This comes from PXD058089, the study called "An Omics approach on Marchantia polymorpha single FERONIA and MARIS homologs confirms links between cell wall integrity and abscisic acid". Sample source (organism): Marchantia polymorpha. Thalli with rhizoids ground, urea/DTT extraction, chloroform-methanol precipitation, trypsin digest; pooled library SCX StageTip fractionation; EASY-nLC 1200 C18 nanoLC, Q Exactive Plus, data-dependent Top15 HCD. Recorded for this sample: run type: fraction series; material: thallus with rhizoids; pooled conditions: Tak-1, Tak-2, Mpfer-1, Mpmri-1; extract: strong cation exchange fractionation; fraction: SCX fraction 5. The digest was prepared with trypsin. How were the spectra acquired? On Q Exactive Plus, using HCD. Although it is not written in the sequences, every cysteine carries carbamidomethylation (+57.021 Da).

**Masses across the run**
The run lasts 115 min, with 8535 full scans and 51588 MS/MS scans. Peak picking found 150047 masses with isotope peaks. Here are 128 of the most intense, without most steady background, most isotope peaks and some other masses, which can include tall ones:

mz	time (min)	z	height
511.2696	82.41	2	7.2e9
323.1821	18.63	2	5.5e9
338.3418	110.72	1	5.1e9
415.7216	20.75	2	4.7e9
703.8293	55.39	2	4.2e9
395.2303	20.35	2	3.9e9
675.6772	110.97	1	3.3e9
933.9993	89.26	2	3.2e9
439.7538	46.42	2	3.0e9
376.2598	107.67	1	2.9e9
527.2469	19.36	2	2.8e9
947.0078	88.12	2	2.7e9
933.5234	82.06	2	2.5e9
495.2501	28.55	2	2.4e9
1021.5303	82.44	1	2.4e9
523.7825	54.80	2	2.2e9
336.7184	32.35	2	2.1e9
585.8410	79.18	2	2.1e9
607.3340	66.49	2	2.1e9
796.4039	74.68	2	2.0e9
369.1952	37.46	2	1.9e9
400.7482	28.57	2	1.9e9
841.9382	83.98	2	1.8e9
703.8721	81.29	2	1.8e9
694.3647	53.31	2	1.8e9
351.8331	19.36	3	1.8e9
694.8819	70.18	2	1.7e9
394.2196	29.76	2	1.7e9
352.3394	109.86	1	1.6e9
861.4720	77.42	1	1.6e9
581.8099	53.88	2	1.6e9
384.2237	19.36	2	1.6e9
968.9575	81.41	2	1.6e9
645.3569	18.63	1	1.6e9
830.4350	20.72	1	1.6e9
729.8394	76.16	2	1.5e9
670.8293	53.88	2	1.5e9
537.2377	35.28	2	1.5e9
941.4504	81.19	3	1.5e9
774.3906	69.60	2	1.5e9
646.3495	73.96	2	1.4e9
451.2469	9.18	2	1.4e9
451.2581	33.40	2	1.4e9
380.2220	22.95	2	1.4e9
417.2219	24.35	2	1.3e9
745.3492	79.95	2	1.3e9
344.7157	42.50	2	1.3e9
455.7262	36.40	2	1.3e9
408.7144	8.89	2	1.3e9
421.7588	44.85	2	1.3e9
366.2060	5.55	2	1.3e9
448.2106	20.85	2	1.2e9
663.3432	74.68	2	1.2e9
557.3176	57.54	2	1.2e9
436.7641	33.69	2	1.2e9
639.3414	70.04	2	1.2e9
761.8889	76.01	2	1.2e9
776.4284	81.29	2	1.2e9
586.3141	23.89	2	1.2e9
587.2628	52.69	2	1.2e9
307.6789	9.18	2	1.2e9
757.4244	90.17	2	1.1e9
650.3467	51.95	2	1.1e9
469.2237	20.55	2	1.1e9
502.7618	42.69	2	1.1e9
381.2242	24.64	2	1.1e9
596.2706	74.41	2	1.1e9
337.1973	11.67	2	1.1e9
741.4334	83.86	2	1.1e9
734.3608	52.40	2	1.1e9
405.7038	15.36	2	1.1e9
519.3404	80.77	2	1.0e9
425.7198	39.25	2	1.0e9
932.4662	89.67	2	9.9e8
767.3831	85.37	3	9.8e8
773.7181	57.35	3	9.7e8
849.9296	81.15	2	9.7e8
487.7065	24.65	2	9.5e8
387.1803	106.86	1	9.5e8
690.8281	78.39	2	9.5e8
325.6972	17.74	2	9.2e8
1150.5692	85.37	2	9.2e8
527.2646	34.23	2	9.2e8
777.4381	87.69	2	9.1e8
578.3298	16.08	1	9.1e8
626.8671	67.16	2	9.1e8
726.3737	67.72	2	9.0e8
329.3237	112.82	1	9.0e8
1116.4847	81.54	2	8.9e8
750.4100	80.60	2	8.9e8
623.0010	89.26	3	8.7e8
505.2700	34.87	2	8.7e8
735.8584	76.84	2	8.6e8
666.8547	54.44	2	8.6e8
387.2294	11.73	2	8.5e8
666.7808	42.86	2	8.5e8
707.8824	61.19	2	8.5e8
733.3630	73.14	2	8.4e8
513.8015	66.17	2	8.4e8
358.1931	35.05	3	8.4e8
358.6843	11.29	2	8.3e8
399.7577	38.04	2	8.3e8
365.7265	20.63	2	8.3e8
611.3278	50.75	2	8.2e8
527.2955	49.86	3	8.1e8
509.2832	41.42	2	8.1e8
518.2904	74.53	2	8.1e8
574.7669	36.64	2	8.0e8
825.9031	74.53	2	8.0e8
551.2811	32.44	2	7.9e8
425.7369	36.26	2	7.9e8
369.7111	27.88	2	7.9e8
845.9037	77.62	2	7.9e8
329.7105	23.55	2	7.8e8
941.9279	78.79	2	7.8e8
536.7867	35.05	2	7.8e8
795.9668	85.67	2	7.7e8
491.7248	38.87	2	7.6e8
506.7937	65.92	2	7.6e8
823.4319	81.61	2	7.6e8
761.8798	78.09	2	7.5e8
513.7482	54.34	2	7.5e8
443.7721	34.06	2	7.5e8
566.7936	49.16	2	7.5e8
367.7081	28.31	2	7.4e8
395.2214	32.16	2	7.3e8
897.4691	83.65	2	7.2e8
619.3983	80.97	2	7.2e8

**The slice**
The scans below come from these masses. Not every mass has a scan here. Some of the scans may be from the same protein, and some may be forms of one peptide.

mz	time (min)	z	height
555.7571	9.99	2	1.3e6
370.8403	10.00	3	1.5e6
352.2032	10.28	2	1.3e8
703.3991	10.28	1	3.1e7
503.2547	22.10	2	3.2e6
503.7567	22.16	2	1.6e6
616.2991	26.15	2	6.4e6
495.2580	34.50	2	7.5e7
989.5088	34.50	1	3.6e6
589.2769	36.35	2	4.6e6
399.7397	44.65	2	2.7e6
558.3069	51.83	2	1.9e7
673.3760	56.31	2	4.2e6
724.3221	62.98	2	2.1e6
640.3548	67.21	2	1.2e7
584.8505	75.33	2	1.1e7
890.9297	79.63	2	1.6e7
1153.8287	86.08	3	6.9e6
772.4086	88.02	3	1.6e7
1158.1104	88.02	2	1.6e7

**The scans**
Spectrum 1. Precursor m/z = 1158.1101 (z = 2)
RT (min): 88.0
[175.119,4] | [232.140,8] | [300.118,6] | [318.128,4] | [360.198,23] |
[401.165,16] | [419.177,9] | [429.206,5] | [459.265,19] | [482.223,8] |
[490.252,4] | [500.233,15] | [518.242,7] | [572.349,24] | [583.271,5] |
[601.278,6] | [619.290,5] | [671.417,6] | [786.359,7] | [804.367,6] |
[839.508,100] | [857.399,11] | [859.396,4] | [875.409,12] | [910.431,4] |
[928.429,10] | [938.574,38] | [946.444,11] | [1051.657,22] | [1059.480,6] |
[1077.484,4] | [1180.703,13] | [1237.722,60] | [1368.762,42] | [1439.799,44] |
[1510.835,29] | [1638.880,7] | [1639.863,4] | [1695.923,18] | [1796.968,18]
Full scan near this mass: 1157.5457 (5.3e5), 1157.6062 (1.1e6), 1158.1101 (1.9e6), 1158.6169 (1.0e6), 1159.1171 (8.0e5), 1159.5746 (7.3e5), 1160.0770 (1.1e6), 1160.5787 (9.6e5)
Best candidate: TSETVTGQAAMGEIVPAVIVGAGR with an M+1 precursor
Assignment confidence: secure
Protein: Uncharacterized protein (Mp_6g14820, A0AAF6BS44)
Matched peaks: y1 175.119, y2 232.140, b3-18 300.118, b3 318.128, y4 360.198, b4-18 401.165, b4 419.177, y5 459.265, a5 490.252, b5-18 500.233, b5 518.242, y6 572.349, b6-18 601.278, b6 619.290, y7 671.417, b8-18 786.359, b8 804.367, y9 839.508, b9-18 857.399, b9 875.409, b10-18 928.429, y10 938.574, b10 946.444, y11 1051.657, b11-18 1059.480, b11 1077.484, y12 1180.703, y13 1237.722, y14 1368.762, y15 1439.799, y16 1510.835, y17 1638.880, y18 1695.923, y19 1796.968

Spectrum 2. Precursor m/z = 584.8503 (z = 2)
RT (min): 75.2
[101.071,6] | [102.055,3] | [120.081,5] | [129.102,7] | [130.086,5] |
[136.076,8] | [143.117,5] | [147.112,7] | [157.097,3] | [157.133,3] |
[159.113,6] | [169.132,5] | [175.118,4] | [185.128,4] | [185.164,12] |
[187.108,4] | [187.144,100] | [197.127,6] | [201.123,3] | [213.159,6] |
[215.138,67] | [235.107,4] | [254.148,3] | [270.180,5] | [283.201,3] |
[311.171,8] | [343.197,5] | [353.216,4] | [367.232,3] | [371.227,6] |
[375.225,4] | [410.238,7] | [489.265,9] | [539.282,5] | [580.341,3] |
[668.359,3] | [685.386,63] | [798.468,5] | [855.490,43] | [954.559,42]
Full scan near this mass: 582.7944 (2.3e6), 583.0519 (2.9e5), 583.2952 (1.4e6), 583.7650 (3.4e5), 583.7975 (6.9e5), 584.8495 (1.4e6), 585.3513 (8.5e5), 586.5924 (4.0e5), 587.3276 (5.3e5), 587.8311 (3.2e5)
Best candidate: TLVGLPVNVEK
Assignment confidence: secure
Protein: Tocopherol cyclase (AXG93_1276s1130, A0A176WFK2)
Matched peaks: immonium E 102.055, y1-18 129.102, y1-17 130.086, y1 147.112, internal-VG 157.097, internal-LV-28 185.164, a2 187.144, b2-18 197.127, internal-LV 213.159, b2 215.138, internal-LVG 270.180, internal-PVN 311.171, y6^2 343.197, b4-18 353.216, internal-VGLP 367.232, b4 371.227, y3 375.225, internal-PVNV 410.238, y4 489.265, internal-PVNVE 539.282, y6-17 668.359, y6 685.386, y7 798.468, y8 855.490, y9 954.559

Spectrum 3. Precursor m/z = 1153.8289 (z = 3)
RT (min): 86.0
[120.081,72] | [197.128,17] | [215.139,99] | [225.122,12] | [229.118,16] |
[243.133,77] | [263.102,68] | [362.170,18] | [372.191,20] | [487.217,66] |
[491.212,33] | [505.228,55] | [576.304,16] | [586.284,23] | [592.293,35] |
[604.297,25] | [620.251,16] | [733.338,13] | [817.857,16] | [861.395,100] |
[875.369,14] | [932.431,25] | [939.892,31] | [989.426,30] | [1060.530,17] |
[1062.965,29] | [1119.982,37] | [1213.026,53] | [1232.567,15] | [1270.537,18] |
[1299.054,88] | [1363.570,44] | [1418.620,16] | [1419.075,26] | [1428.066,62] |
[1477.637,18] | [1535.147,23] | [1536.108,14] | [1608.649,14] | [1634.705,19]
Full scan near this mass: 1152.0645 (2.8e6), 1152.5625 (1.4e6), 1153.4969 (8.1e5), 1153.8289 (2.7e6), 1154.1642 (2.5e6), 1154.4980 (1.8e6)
Best candidate: EIFDVEEGDWNFVEDSEGEGDKAPGDENTTK with an M+1 precursor
Assignment confidence: secure
Protein: S1 motif domain-containing protein (AXG93_2997s1190, A0A176VSC3)
Matched peaks: immonium F 120.081, a2 215.139, b2-18 225.122, internal-VE 229.118, b2 243.133, internal-FD 263.102, internal-FDV 362.170, b3-18 372.191, b4-18 487.217, internal-FDVE 491.212, b4 505.228, a5 576.304, b5-18 586.284, y5 592.293, b5 604.297, b6 733.338, y16^2 817.857, y8 861.395, y17^2 875.369, y9 932.431, y18^2 939.892, y19^2 989.426, y10 1060.530, y20^2 1062.965, y21^2 1119.982, y22^2 1213.026, y12 1232.567, y23^2 1270.537, y24^2 1299.054, y25^2 1363.570, y14 1418.620, y26-18^2 1419.075, y27^2 1477.637, y28^2 1535.147, y29^2 1608.649, y16 1634.705

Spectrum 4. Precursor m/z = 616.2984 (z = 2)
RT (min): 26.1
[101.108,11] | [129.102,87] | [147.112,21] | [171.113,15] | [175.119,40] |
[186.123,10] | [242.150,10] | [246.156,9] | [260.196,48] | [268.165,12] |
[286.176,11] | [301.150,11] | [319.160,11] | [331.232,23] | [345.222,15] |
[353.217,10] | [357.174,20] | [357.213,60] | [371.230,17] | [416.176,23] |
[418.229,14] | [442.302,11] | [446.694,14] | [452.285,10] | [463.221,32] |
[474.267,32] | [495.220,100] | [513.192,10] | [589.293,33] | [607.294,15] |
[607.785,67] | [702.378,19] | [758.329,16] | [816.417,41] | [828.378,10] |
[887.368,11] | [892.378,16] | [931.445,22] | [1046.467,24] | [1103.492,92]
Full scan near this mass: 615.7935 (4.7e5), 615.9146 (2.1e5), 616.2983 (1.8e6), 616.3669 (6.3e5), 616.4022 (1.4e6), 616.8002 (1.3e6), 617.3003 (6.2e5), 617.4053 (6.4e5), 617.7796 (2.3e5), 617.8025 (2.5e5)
Best candidate: KGDDNLDEVAR
Assignment confidence: secure
Protein: S1 motif domain-containing protein (AXG93_2997s1190, A0A176VSC3)
Matched peaks: a1 101.108, internal-VA 171.113, y1 175.119, b2 186.123, y2 246.156, b3 301.150, y3 345.222, b4 416.176, y4 474.267, b5-17 513.192, y5 589.293, prec-18^2 607.294, prec-17^2 607.785, y6 702.378, b7 758.329, y7 816.417, b8 887.368, y8 931.445, y9 1046.467, y10 1103.492

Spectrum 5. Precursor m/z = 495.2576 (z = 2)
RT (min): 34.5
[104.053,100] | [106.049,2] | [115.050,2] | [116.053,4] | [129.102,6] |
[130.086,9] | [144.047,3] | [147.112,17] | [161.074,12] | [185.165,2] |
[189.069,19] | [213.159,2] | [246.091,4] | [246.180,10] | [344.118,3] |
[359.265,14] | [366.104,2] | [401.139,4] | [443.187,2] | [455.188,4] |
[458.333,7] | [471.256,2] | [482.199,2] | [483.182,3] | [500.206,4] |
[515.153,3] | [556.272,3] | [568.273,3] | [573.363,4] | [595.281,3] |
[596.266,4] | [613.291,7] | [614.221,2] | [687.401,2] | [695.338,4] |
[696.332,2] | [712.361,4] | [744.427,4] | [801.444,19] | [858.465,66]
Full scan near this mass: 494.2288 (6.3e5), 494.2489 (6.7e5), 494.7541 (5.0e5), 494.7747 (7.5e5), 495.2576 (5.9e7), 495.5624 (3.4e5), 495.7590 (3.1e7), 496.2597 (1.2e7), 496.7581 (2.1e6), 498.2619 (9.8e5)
Best candidate: MGGGNDVLVK
Assignment confidence: secure
Protein: Uncharacterized protein (Mp_6g14820, A0AAF6BS44)
Matched peaks: immonium M 104.053, internal-GG 115.050, y1-18 129.102, y1-17 130.086, y1 147.112, a2 161.074, internal-VL-28 185.165, b2 189.069, internal-VL 213.159, b3 246.091, y2 246.180, internal-GGND 344.118, y3 359.265, y4 458.333, b6-17 515.153, y5 573.363, b7-17 614.221, y6 687.401, y7 744.427, y8 801.444, y9 858.465

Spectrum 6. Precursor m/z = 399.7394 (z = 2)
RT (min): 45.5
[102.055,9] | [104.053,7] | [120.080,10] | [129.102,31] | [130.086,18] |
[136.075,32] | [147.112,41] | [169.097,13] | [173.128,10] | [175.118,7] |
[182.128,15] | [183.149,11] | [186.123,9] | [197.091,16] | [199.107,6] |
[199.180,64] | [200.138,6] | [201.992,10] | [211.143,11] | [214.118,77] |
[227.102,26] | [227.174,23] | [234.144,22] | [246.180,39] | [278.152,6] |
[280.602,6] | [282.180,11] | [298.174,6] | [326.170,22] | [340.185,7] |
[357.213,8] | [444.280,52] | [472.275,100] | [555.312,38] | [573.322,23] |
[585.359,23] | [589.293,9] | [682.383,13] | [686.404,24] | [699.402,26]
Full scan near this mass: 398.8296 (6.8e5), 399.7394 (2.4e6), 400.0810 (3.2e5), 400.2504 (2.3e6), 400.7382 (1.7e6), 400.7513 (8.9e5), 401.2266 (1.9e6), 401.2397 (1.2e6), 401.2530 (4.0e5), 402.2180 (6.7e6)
Best candidate: VNIPEVK
Assignment confidence: probable
Protein: Tocopherol cyclase (AXG93_1276s1130, A0A176WFK2)
Matched peaks: immonium E 102.055, y1-18 129.102, y1-17 130.086, y1 147.112, internal-IP-28 183.149, a2 186.123, b2-17 197.091, internal-PE-28 199.107, internal-IP 211.143, b2 214.118, internal-PE 227.102, y2 246.180, internal-PEV 326.170, internal-IPE 340.185, y3-18 357.213, y4 472.275, y5 585.359, y6 699.402

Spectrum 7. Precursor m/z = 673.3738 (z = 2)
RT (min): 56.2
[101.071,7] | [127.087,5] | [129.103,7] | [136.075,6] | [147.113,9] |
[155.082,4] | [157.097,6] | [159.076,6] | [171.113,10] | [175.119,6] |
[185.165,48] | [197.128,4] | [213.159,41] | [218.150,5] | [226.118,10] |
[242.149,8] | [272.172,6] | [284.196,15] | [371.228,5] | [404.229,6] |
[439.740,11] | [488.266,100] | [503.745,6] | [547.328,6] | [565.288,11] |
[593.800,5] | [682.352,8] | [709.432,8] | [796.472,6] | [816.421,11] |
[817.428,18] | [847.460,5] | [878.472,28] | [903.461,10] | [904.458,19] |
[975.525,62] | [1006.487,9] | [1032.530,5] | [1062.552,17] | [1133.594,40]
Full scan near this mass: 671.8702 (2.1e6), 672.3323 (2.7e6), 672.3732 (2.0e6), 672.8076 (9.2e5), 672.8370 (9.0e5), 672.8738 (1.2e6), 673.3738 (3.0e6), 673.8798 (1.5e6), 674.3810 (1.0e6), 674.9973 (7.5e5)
Best candidate: LVASPPVYTATAR
Assignment confidence: probable
Protein: Tocopherol cyclase (AXG93_1276s1130, A0A176WFK2)
Matched peaks: immonium Y 136.075, internal-AS 159.076, internal-VA 171.113, y1 175.119, a2 185.165, internal-PV 197.128, b2 213.159, b3 284.196, b4 371.228, y8^2 439.740, y9^2 488.266, b6-18 547.328, y6 682.352, y8 878.472, y9 975.525, y10 1062.552, y11 1133.594

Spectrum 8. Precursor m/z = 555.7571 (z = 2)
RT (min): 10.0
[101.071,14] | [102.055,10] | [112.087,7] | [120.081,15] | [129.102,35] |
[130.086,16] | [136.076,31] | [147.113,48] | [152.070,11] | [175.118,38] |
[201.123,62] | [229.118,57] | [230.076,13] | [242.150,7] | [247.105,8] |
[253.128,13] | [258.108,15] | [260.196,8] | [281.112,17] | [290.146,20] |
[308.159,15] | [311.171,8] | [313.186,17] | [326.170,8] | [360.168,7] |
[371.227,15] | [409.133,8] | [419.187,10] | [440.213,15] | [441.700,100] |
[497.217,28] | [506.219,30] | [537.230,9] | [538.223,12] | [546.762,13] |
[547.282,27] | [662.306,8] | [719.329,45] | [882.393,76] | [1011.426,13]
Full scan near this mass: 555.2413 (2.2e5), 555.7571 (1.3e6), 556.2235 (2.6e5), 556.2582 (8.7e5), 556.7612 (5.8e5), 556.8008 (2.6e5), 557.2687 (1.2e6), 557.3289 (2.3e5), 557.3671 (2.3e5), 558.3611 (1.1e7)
Best candidate: VEYGDKEDR
Assignment confidence: secure
Protein: S1 motif domain-containing protein (AXG93_2997s1190, A0A176VSC3)
Matched peaks: immonium E 102.055, immonium R-17 112.087, immonium Y 136.076, y1 175.118, a2 201.123, b2 229.118, y2 290.146, y6^2 360.168, y3 419.187, y7^2 441.700, y8-18^2 497.217, y8^2 506.219, y4 547.282, y5 662.306, y6 719.329, y7 882.393, y8 1011.426

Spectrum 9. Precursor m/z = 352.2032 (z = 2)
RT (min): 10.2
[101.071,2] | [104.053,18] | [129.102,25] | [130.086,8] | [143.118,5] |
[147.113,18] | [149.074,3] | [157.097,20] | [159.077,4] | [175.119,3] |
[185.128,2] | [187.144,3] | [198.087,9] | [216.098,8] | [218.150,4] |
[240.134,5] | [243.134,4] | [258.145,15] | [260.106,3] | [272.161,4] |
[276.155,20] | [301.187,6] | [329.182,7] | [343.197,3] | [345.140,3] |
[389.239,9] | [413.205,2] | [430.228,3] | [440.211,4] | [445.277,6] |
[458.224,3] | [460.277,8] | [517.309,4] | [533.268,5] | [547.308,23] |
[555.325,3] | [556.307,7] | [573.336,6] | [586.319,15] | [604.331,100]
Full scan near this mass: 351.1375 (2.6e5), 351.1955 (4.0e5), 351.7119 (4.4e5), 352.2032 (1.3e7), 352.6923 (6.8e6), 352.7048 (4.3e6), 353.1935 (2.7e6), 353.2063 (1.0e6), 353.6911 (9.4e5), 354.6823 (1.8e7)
Best candidate: VGSALEK
Assignment confidence: secure
Protein: Uncharacterized protein (Mp_6g14820, A0AAF6BS44)
Matched peaks: a2 129.102, y1-17 130.086, y1 147.113, b2 157.097, internal-SA 159.077, internal-AL 185.128, internal-GSA-18 198.087, internal-GSA 216.098, internal-LE 243.134, y2-18 258.145, internal-SAL 272.161, y2 276.155, internal-GSAL 329.182, prec-18^2 343.197, y3 389.239, y4 460.277, y5 547.308, y6-18 586.319, y6 604.331

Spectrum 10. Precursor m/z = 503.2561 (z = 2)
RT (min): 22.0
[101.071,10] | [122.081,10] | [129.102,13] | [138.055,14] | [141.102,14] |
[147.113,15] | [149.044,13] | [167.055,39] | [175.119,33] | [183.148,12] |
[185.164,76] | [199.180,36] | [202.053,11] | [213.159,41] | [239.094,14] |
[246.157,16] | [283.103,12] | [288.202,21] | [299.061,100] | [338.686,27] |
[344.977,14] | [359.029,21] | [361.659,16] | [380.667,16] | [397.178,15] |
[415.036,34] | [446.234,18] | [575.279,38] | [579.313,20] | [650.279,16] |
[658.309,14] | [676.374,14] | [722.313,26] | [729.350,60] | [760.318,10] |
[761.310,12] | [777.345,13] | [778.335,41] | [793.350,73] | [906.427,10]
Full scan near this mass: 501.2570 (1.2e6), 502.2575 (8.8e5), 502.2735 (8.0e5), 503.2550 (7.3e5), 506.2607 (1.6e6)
Best candidate: VLAM(ox)EAEAR
Assignment confidence: secure
Protein: S1 motif domain-containing protein (AXG93_2997s1190, A0A176VSC3)
Matched peaks: y1 175.119, a2 185.164, b2 213.159, y2 246.157, y6^2 361.659, y7^2 397.178, y4 446.234, y5 575.279, y6 722.313, y7-64 729.350, y7 793.350, y8 906.427

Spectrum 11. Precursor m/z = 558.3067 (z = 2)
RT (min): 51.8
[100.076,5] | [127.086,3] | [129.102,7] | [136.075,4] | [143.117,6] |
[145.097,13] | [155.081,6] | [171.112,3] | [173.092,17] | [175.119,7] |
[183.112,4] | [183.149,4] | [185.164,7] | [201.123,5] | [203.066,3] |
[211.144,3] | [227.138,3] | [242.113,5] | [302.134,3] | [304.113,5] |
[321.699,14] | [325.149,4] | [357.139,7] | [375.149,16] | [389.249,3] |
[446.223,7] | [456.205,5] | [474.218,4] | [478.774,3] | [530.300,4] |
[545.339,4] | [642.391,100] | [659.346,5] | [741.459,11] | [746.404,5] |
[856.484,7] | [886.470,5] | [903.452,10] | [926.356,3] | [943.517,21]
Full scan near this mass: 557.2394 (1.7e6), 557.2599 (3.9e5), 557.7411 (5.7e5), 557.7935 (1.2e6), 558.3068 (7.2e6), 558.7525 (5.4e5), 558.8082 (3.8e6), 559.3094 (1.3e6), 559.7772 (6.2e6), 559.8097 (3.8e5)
Best candidate: ATSDVPGVTLR
Assignment confidence: secure
Protein: Tocopherol cyclase (AXG93_1276s1130, A0A176WFK2)
Matched peaks: a2 145.097, b2-18 155.081, b2 173.092, y1 175.119, internal-VT-18 183.112, internal-VT 201.123, internal-SD 203.066, b3-18 242.113, internal-SDV 302.134, internal-TSD 304.113, y6^2 321.699, b4-18 357.139, b4 375.149, y3 389.249, a5 446.223, b5-18 456.205, b5 474.218, y5 545.339, y6 642.391, y7 741.459, y8 856.484, y9 943.517

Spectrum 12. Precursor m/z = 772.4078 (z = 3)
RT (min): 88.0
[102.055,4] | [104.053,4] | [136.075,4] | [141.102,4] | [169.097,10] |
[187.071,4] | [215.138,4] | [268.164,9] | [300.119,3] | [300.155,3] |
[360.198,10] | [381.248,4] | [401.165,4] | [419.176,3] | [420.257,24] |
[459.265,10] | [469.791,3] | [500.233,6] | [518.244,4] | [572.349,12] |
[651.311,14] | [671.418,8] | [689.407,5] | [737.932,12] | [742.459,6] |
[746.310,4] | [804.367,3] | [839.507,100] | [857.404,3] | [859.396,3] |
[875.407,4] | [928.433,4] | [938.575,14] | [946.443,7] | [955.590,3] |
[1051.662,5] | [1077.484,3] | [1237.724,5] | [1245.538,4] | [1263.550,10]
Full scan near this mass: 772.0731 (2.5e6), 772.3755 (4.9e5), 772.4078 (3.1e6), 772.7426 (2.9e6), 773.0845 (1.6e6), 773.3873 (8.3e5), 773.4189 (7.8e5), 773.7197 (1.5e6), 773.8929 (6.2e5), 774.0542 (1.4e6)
Best candidate: TSETVTGQAAMGEIVPAVIVGAGR with an M+1 precursor
Assignment confidence: secure
Protein: Uncharacterized protein (Mp_6g14820, A0AAF6BS44)
Matched peaks: immonium E 102.055, immonium M 104.053, internal-PA-28 141.102, internal-PA 169.097, internal-GE 187.071, internal-VPA 268.164, b3-18 300.119, internal-GEI 300.155, y4 360.198, internal-IVPA 381.248, b4-18 401.165, b4 419.176, y9^2 420.257, y5 459.265, y10^2 469.791, b5-18 500.233, b5 518.244, y6 572.349, y7 671.418, y8 742.459, b8 804.367, y9 839.507, b9-18 857.404, b9 875.407, b10-18 928.433, y10 938.575, b10 946.443, y11 1051.662, b11 1077.484, y13 1237.724, b13-18 1245.538, b13 1263.550

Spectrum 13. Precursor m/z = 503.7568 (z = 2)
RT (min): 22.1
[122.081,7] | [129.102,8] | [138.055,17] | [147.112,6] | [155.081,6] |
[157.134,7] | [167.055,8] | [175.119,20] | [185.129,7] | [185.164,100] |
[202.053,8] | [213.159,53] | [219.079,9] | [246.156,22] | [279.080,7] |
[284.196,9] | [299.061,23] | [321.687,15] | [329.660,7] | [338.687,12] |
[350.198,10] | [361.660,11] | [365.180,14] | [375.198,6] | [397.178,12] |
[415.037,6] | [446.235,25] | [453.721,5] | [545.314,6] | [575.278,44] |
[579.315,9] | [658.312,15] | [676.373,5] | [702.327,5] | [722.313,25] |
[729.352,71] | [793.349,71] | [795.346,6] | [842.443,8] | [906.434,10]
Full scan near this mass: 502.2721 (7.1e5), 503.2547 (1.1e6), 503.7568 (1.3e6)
Best candidate: VLAM(ox)EAEAR with an M+1 precursor
Assignment confidence: secure
Protein: S1 motif domain-containing protein (AXG93_2997s1190, A0A176VSC3)
Matched peaks: internal-LA-28 157.134, y1 175.119, internal-LA 185.129, a2 185.164, b2 213.159, internal-AM(ox) 219.079, y2 246.156, b3 284.196, y6-64^2 329.660, y6^2 361.660, y7-64^2 365.180, y3 375.198, y7^2 397.178, y4 446.235, y8^2 453.721, y5 575.278, y6-64 658.312, y6 722.313, y7-64 729.352, y7 793.349, y8 906.434

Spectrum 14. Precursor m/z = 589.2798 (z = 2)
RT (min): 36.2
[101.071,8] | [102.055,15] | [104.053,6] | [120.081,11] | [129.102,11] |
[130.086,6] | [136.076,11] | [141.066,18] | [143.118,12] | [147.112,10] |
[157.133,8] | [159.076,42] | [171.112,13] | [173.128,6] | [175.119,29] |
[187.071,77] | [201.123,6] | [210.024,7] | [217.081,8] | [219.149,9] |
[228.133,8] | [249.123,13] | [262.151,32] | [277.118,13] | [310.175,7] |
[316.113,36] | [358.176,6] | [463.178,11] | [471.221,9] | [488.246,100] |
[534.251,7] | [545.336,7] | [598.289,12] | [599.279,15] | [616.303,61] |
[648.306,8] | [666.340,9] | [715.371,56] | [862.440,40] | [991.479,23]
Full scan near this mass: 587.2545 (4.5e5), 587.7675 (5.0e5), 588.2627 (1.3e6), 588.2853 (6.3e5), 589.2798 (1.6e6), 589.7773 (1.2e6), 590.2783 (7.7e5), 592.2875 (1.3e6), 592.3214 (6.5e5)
Best candidate: GEEFVQPESR
Assignment confidence: secure
Protein: S1 motif domain-containing protein (AXG93_2997s1190, A0A176VSC3)
Matched peaks: immonium Q 101.071, immonium E 102.055, immonium F 120.081, a2 159.076, y1 175.119, b2 187.071, internal-ES 217.081, internal-VQ 228.133, internal-EF-28 249.123, y2 262.151, internal-EF 277.118, b3 316.113, b4 463.178, y4-17 471.221, y4 488.246, y5-18 598.289, y5-17 599.279, y5 616.303, y6 715.371, y7 862.440, y8 991.479

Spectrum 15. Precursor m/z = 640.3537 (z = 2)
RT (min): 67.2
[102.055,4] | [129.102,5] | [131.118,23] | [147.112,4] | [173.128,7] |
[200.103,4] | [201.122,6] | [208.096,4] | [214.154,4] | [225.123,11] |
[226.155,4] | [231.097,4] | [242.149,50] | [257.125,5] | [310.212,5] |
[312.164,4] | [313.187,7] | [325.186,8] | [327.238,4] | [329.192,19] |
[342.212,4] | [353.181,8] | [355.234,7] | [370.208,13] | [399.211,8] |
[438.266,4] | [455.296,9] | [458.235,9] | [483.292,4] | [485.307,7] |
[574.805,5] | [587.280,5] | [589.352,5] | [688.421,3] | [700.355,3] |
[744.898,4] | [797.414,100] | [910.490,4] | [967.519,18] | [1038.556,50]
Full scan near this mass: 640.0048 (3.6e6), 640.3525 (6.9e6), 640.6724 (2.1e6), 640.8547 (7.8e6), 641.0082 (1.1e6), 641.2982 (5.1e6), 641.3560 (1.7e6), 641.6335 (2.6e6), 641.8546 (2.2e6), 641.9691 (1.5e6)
Best candidate: LQAGLPLEEPGR
Assignment confidence: secure
Protein: S1 motif domain-containing protein (AXG93_2997s1190, A0A176VSC3)
Matched peaks: immonium E 102.055, internal-QA 200.103, a2 214.154, b2-17 225.123, b2 242.149, internal-QAG 257.125, y3-17 312.164, b3 313.187, y3 329.192, a4 342.212, b4-17 353.181, b4 370.208, y7^2 399.211, a5 455.296, y4 458.235, b5 483.292, y11-18^2 574.805, y5 587.280, y6 700.355, y7 797.414, y8 910.490, y9 967.519, y10 1038.556

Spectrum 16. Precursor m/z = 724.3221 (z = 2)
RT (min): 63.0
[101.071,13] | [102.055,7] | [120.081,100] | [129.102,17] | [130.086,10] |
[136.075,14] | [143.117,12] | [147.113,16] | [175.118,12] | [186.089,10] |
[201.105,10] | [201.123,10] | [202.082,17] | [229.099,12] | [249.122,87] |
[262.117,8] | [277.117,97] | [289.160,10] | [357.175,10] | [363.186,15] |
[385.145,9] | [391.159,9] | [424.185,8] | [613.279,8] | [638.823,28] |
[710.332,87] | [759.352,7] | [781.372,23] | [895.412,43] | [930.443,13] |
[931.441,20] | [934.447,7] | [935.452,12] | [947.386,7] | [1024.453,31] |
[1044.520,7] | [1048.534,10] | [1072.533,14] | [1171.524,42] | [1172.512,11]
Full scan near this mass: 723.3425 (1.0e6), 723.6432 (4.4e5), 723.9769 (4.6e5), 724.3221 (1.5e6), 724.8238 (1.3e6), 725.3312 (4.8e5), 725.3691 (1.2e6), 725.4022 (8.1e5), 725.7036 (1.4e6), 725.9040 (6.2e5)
Best candidate: FEFENAPSYSEK
Assignment confidence: secure
Protein: Tocopherol cyclase (AXG93_1276s1130, A0A176WFK2)
Matched peaks: immonium E 102.055, immonium F 120.081, y1-18 129.102, y1-17 130.086, immonium Y 136.075, y1 147.113, a2 249.122, b2 277.117, y3 363.186, internal-FEN 391.159, b3 424.185, y5 613.279, y6 710.332, y7 781.372, y8 895.412, y9 1024.453, y10 1171.524

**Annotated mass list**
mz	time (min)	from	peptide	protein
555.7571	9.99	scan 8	VEYGDKEDR	S1 motif domain-containing protein (A0A176VSC3)
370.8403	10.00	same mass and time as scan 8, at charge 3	VEYGDKEDR	S1 motif domain-containing protein (A0A176VSC3)
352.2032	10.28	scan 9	VGSALEK	Uncharacterized protein (A0AAF6BS44)
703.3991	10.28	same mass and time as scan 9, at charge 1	VGSALEK	Uncharacterized protein (A0AAF6BS44)
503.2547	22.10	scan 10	VLAM(ox)EAEAR	S1 motif domain-containing protein (A0A176VSC3)
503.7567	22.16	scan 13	VLAM(ox)EAEAR with an M+1 precursor	S1 motif domain-containing protein (A0A176VSC3)
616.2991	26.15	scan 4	KGDDNLDEVAR	S1 motif domain-containing protein (A0A176VSC3)
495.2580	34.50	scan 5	MGGGNDVLVK	Uncharacterized protein (A0AAF6BS44)
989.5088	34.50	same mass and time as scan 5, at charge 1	MGGGNDVLVK	Uncharacterized protein (A0AAF6BS44)
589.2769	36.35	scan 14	GEEFVQPESR	S1 motif domain-containing protein (A0A176VSC3)
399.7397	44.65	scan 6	VNIPEVK	Tocopherol cyclase (A0A176WFK2)
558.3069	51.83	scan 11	ATSDVPGVTLR	Tocopherol cyclase (A0A176WFK2)
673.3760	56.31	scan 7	LVASPPVYTATAR	Tocopherol cyclase (A0A176WFK2)
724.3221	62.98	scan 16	FEFENAPSYSEK	Tocopherol cyclase (A0A176WFK2)
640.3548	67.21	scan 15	LQAGLPLEEPGR	S1 motif domain-containing protein (A0A176VSC3)
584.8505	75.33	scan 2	TLVGLPVNVEK	Tocopherol cyclase (A0A176WFK2)
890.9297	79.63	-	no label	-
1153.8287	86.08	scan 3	EIFDVEEGDWNFVEDSEGEGDKAPGDENTTK with an M+1 precursor	S1 motif domain-containing protein (A0A176VSC3)
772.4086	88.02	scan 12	TSETVTGQAAMGEIVPAVIVGAGR with an M+1 precursor	Uncharacterized protein (A0AAF6BS44)
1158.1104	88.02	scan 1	TSETVTGQAAMGEIVPAVIVGAGR with an M+1 precursor	Uncharacterized protein (A0AAF6BS44)

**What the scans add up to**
- Scans 1, 5, 9 and 12: 3 peptides of Uncharacterized protein (Mp_6g14820, A0AAF6BS44). These scans cover residues 88-128 of its 362 residues.
- Scans 2, 6, 7, 11 and 16: 5 peptides of Tocopherol cyclase (AXG93_1276s1130, A0A176WFK2). These scans cover residues 51-63, 91-97, 274-285, 377-387 and 456-466 of its 479 residues.
- Scans 3, 4, 8, 10, 13, 14 and 15: 6 peptides of S1 motif domain-containing protein (AXG93_2997s1190, A0A176VSC3). These scans cover residues 407-417, 533-551, 582-593, 686-694 and 710-740 of its 740 residues.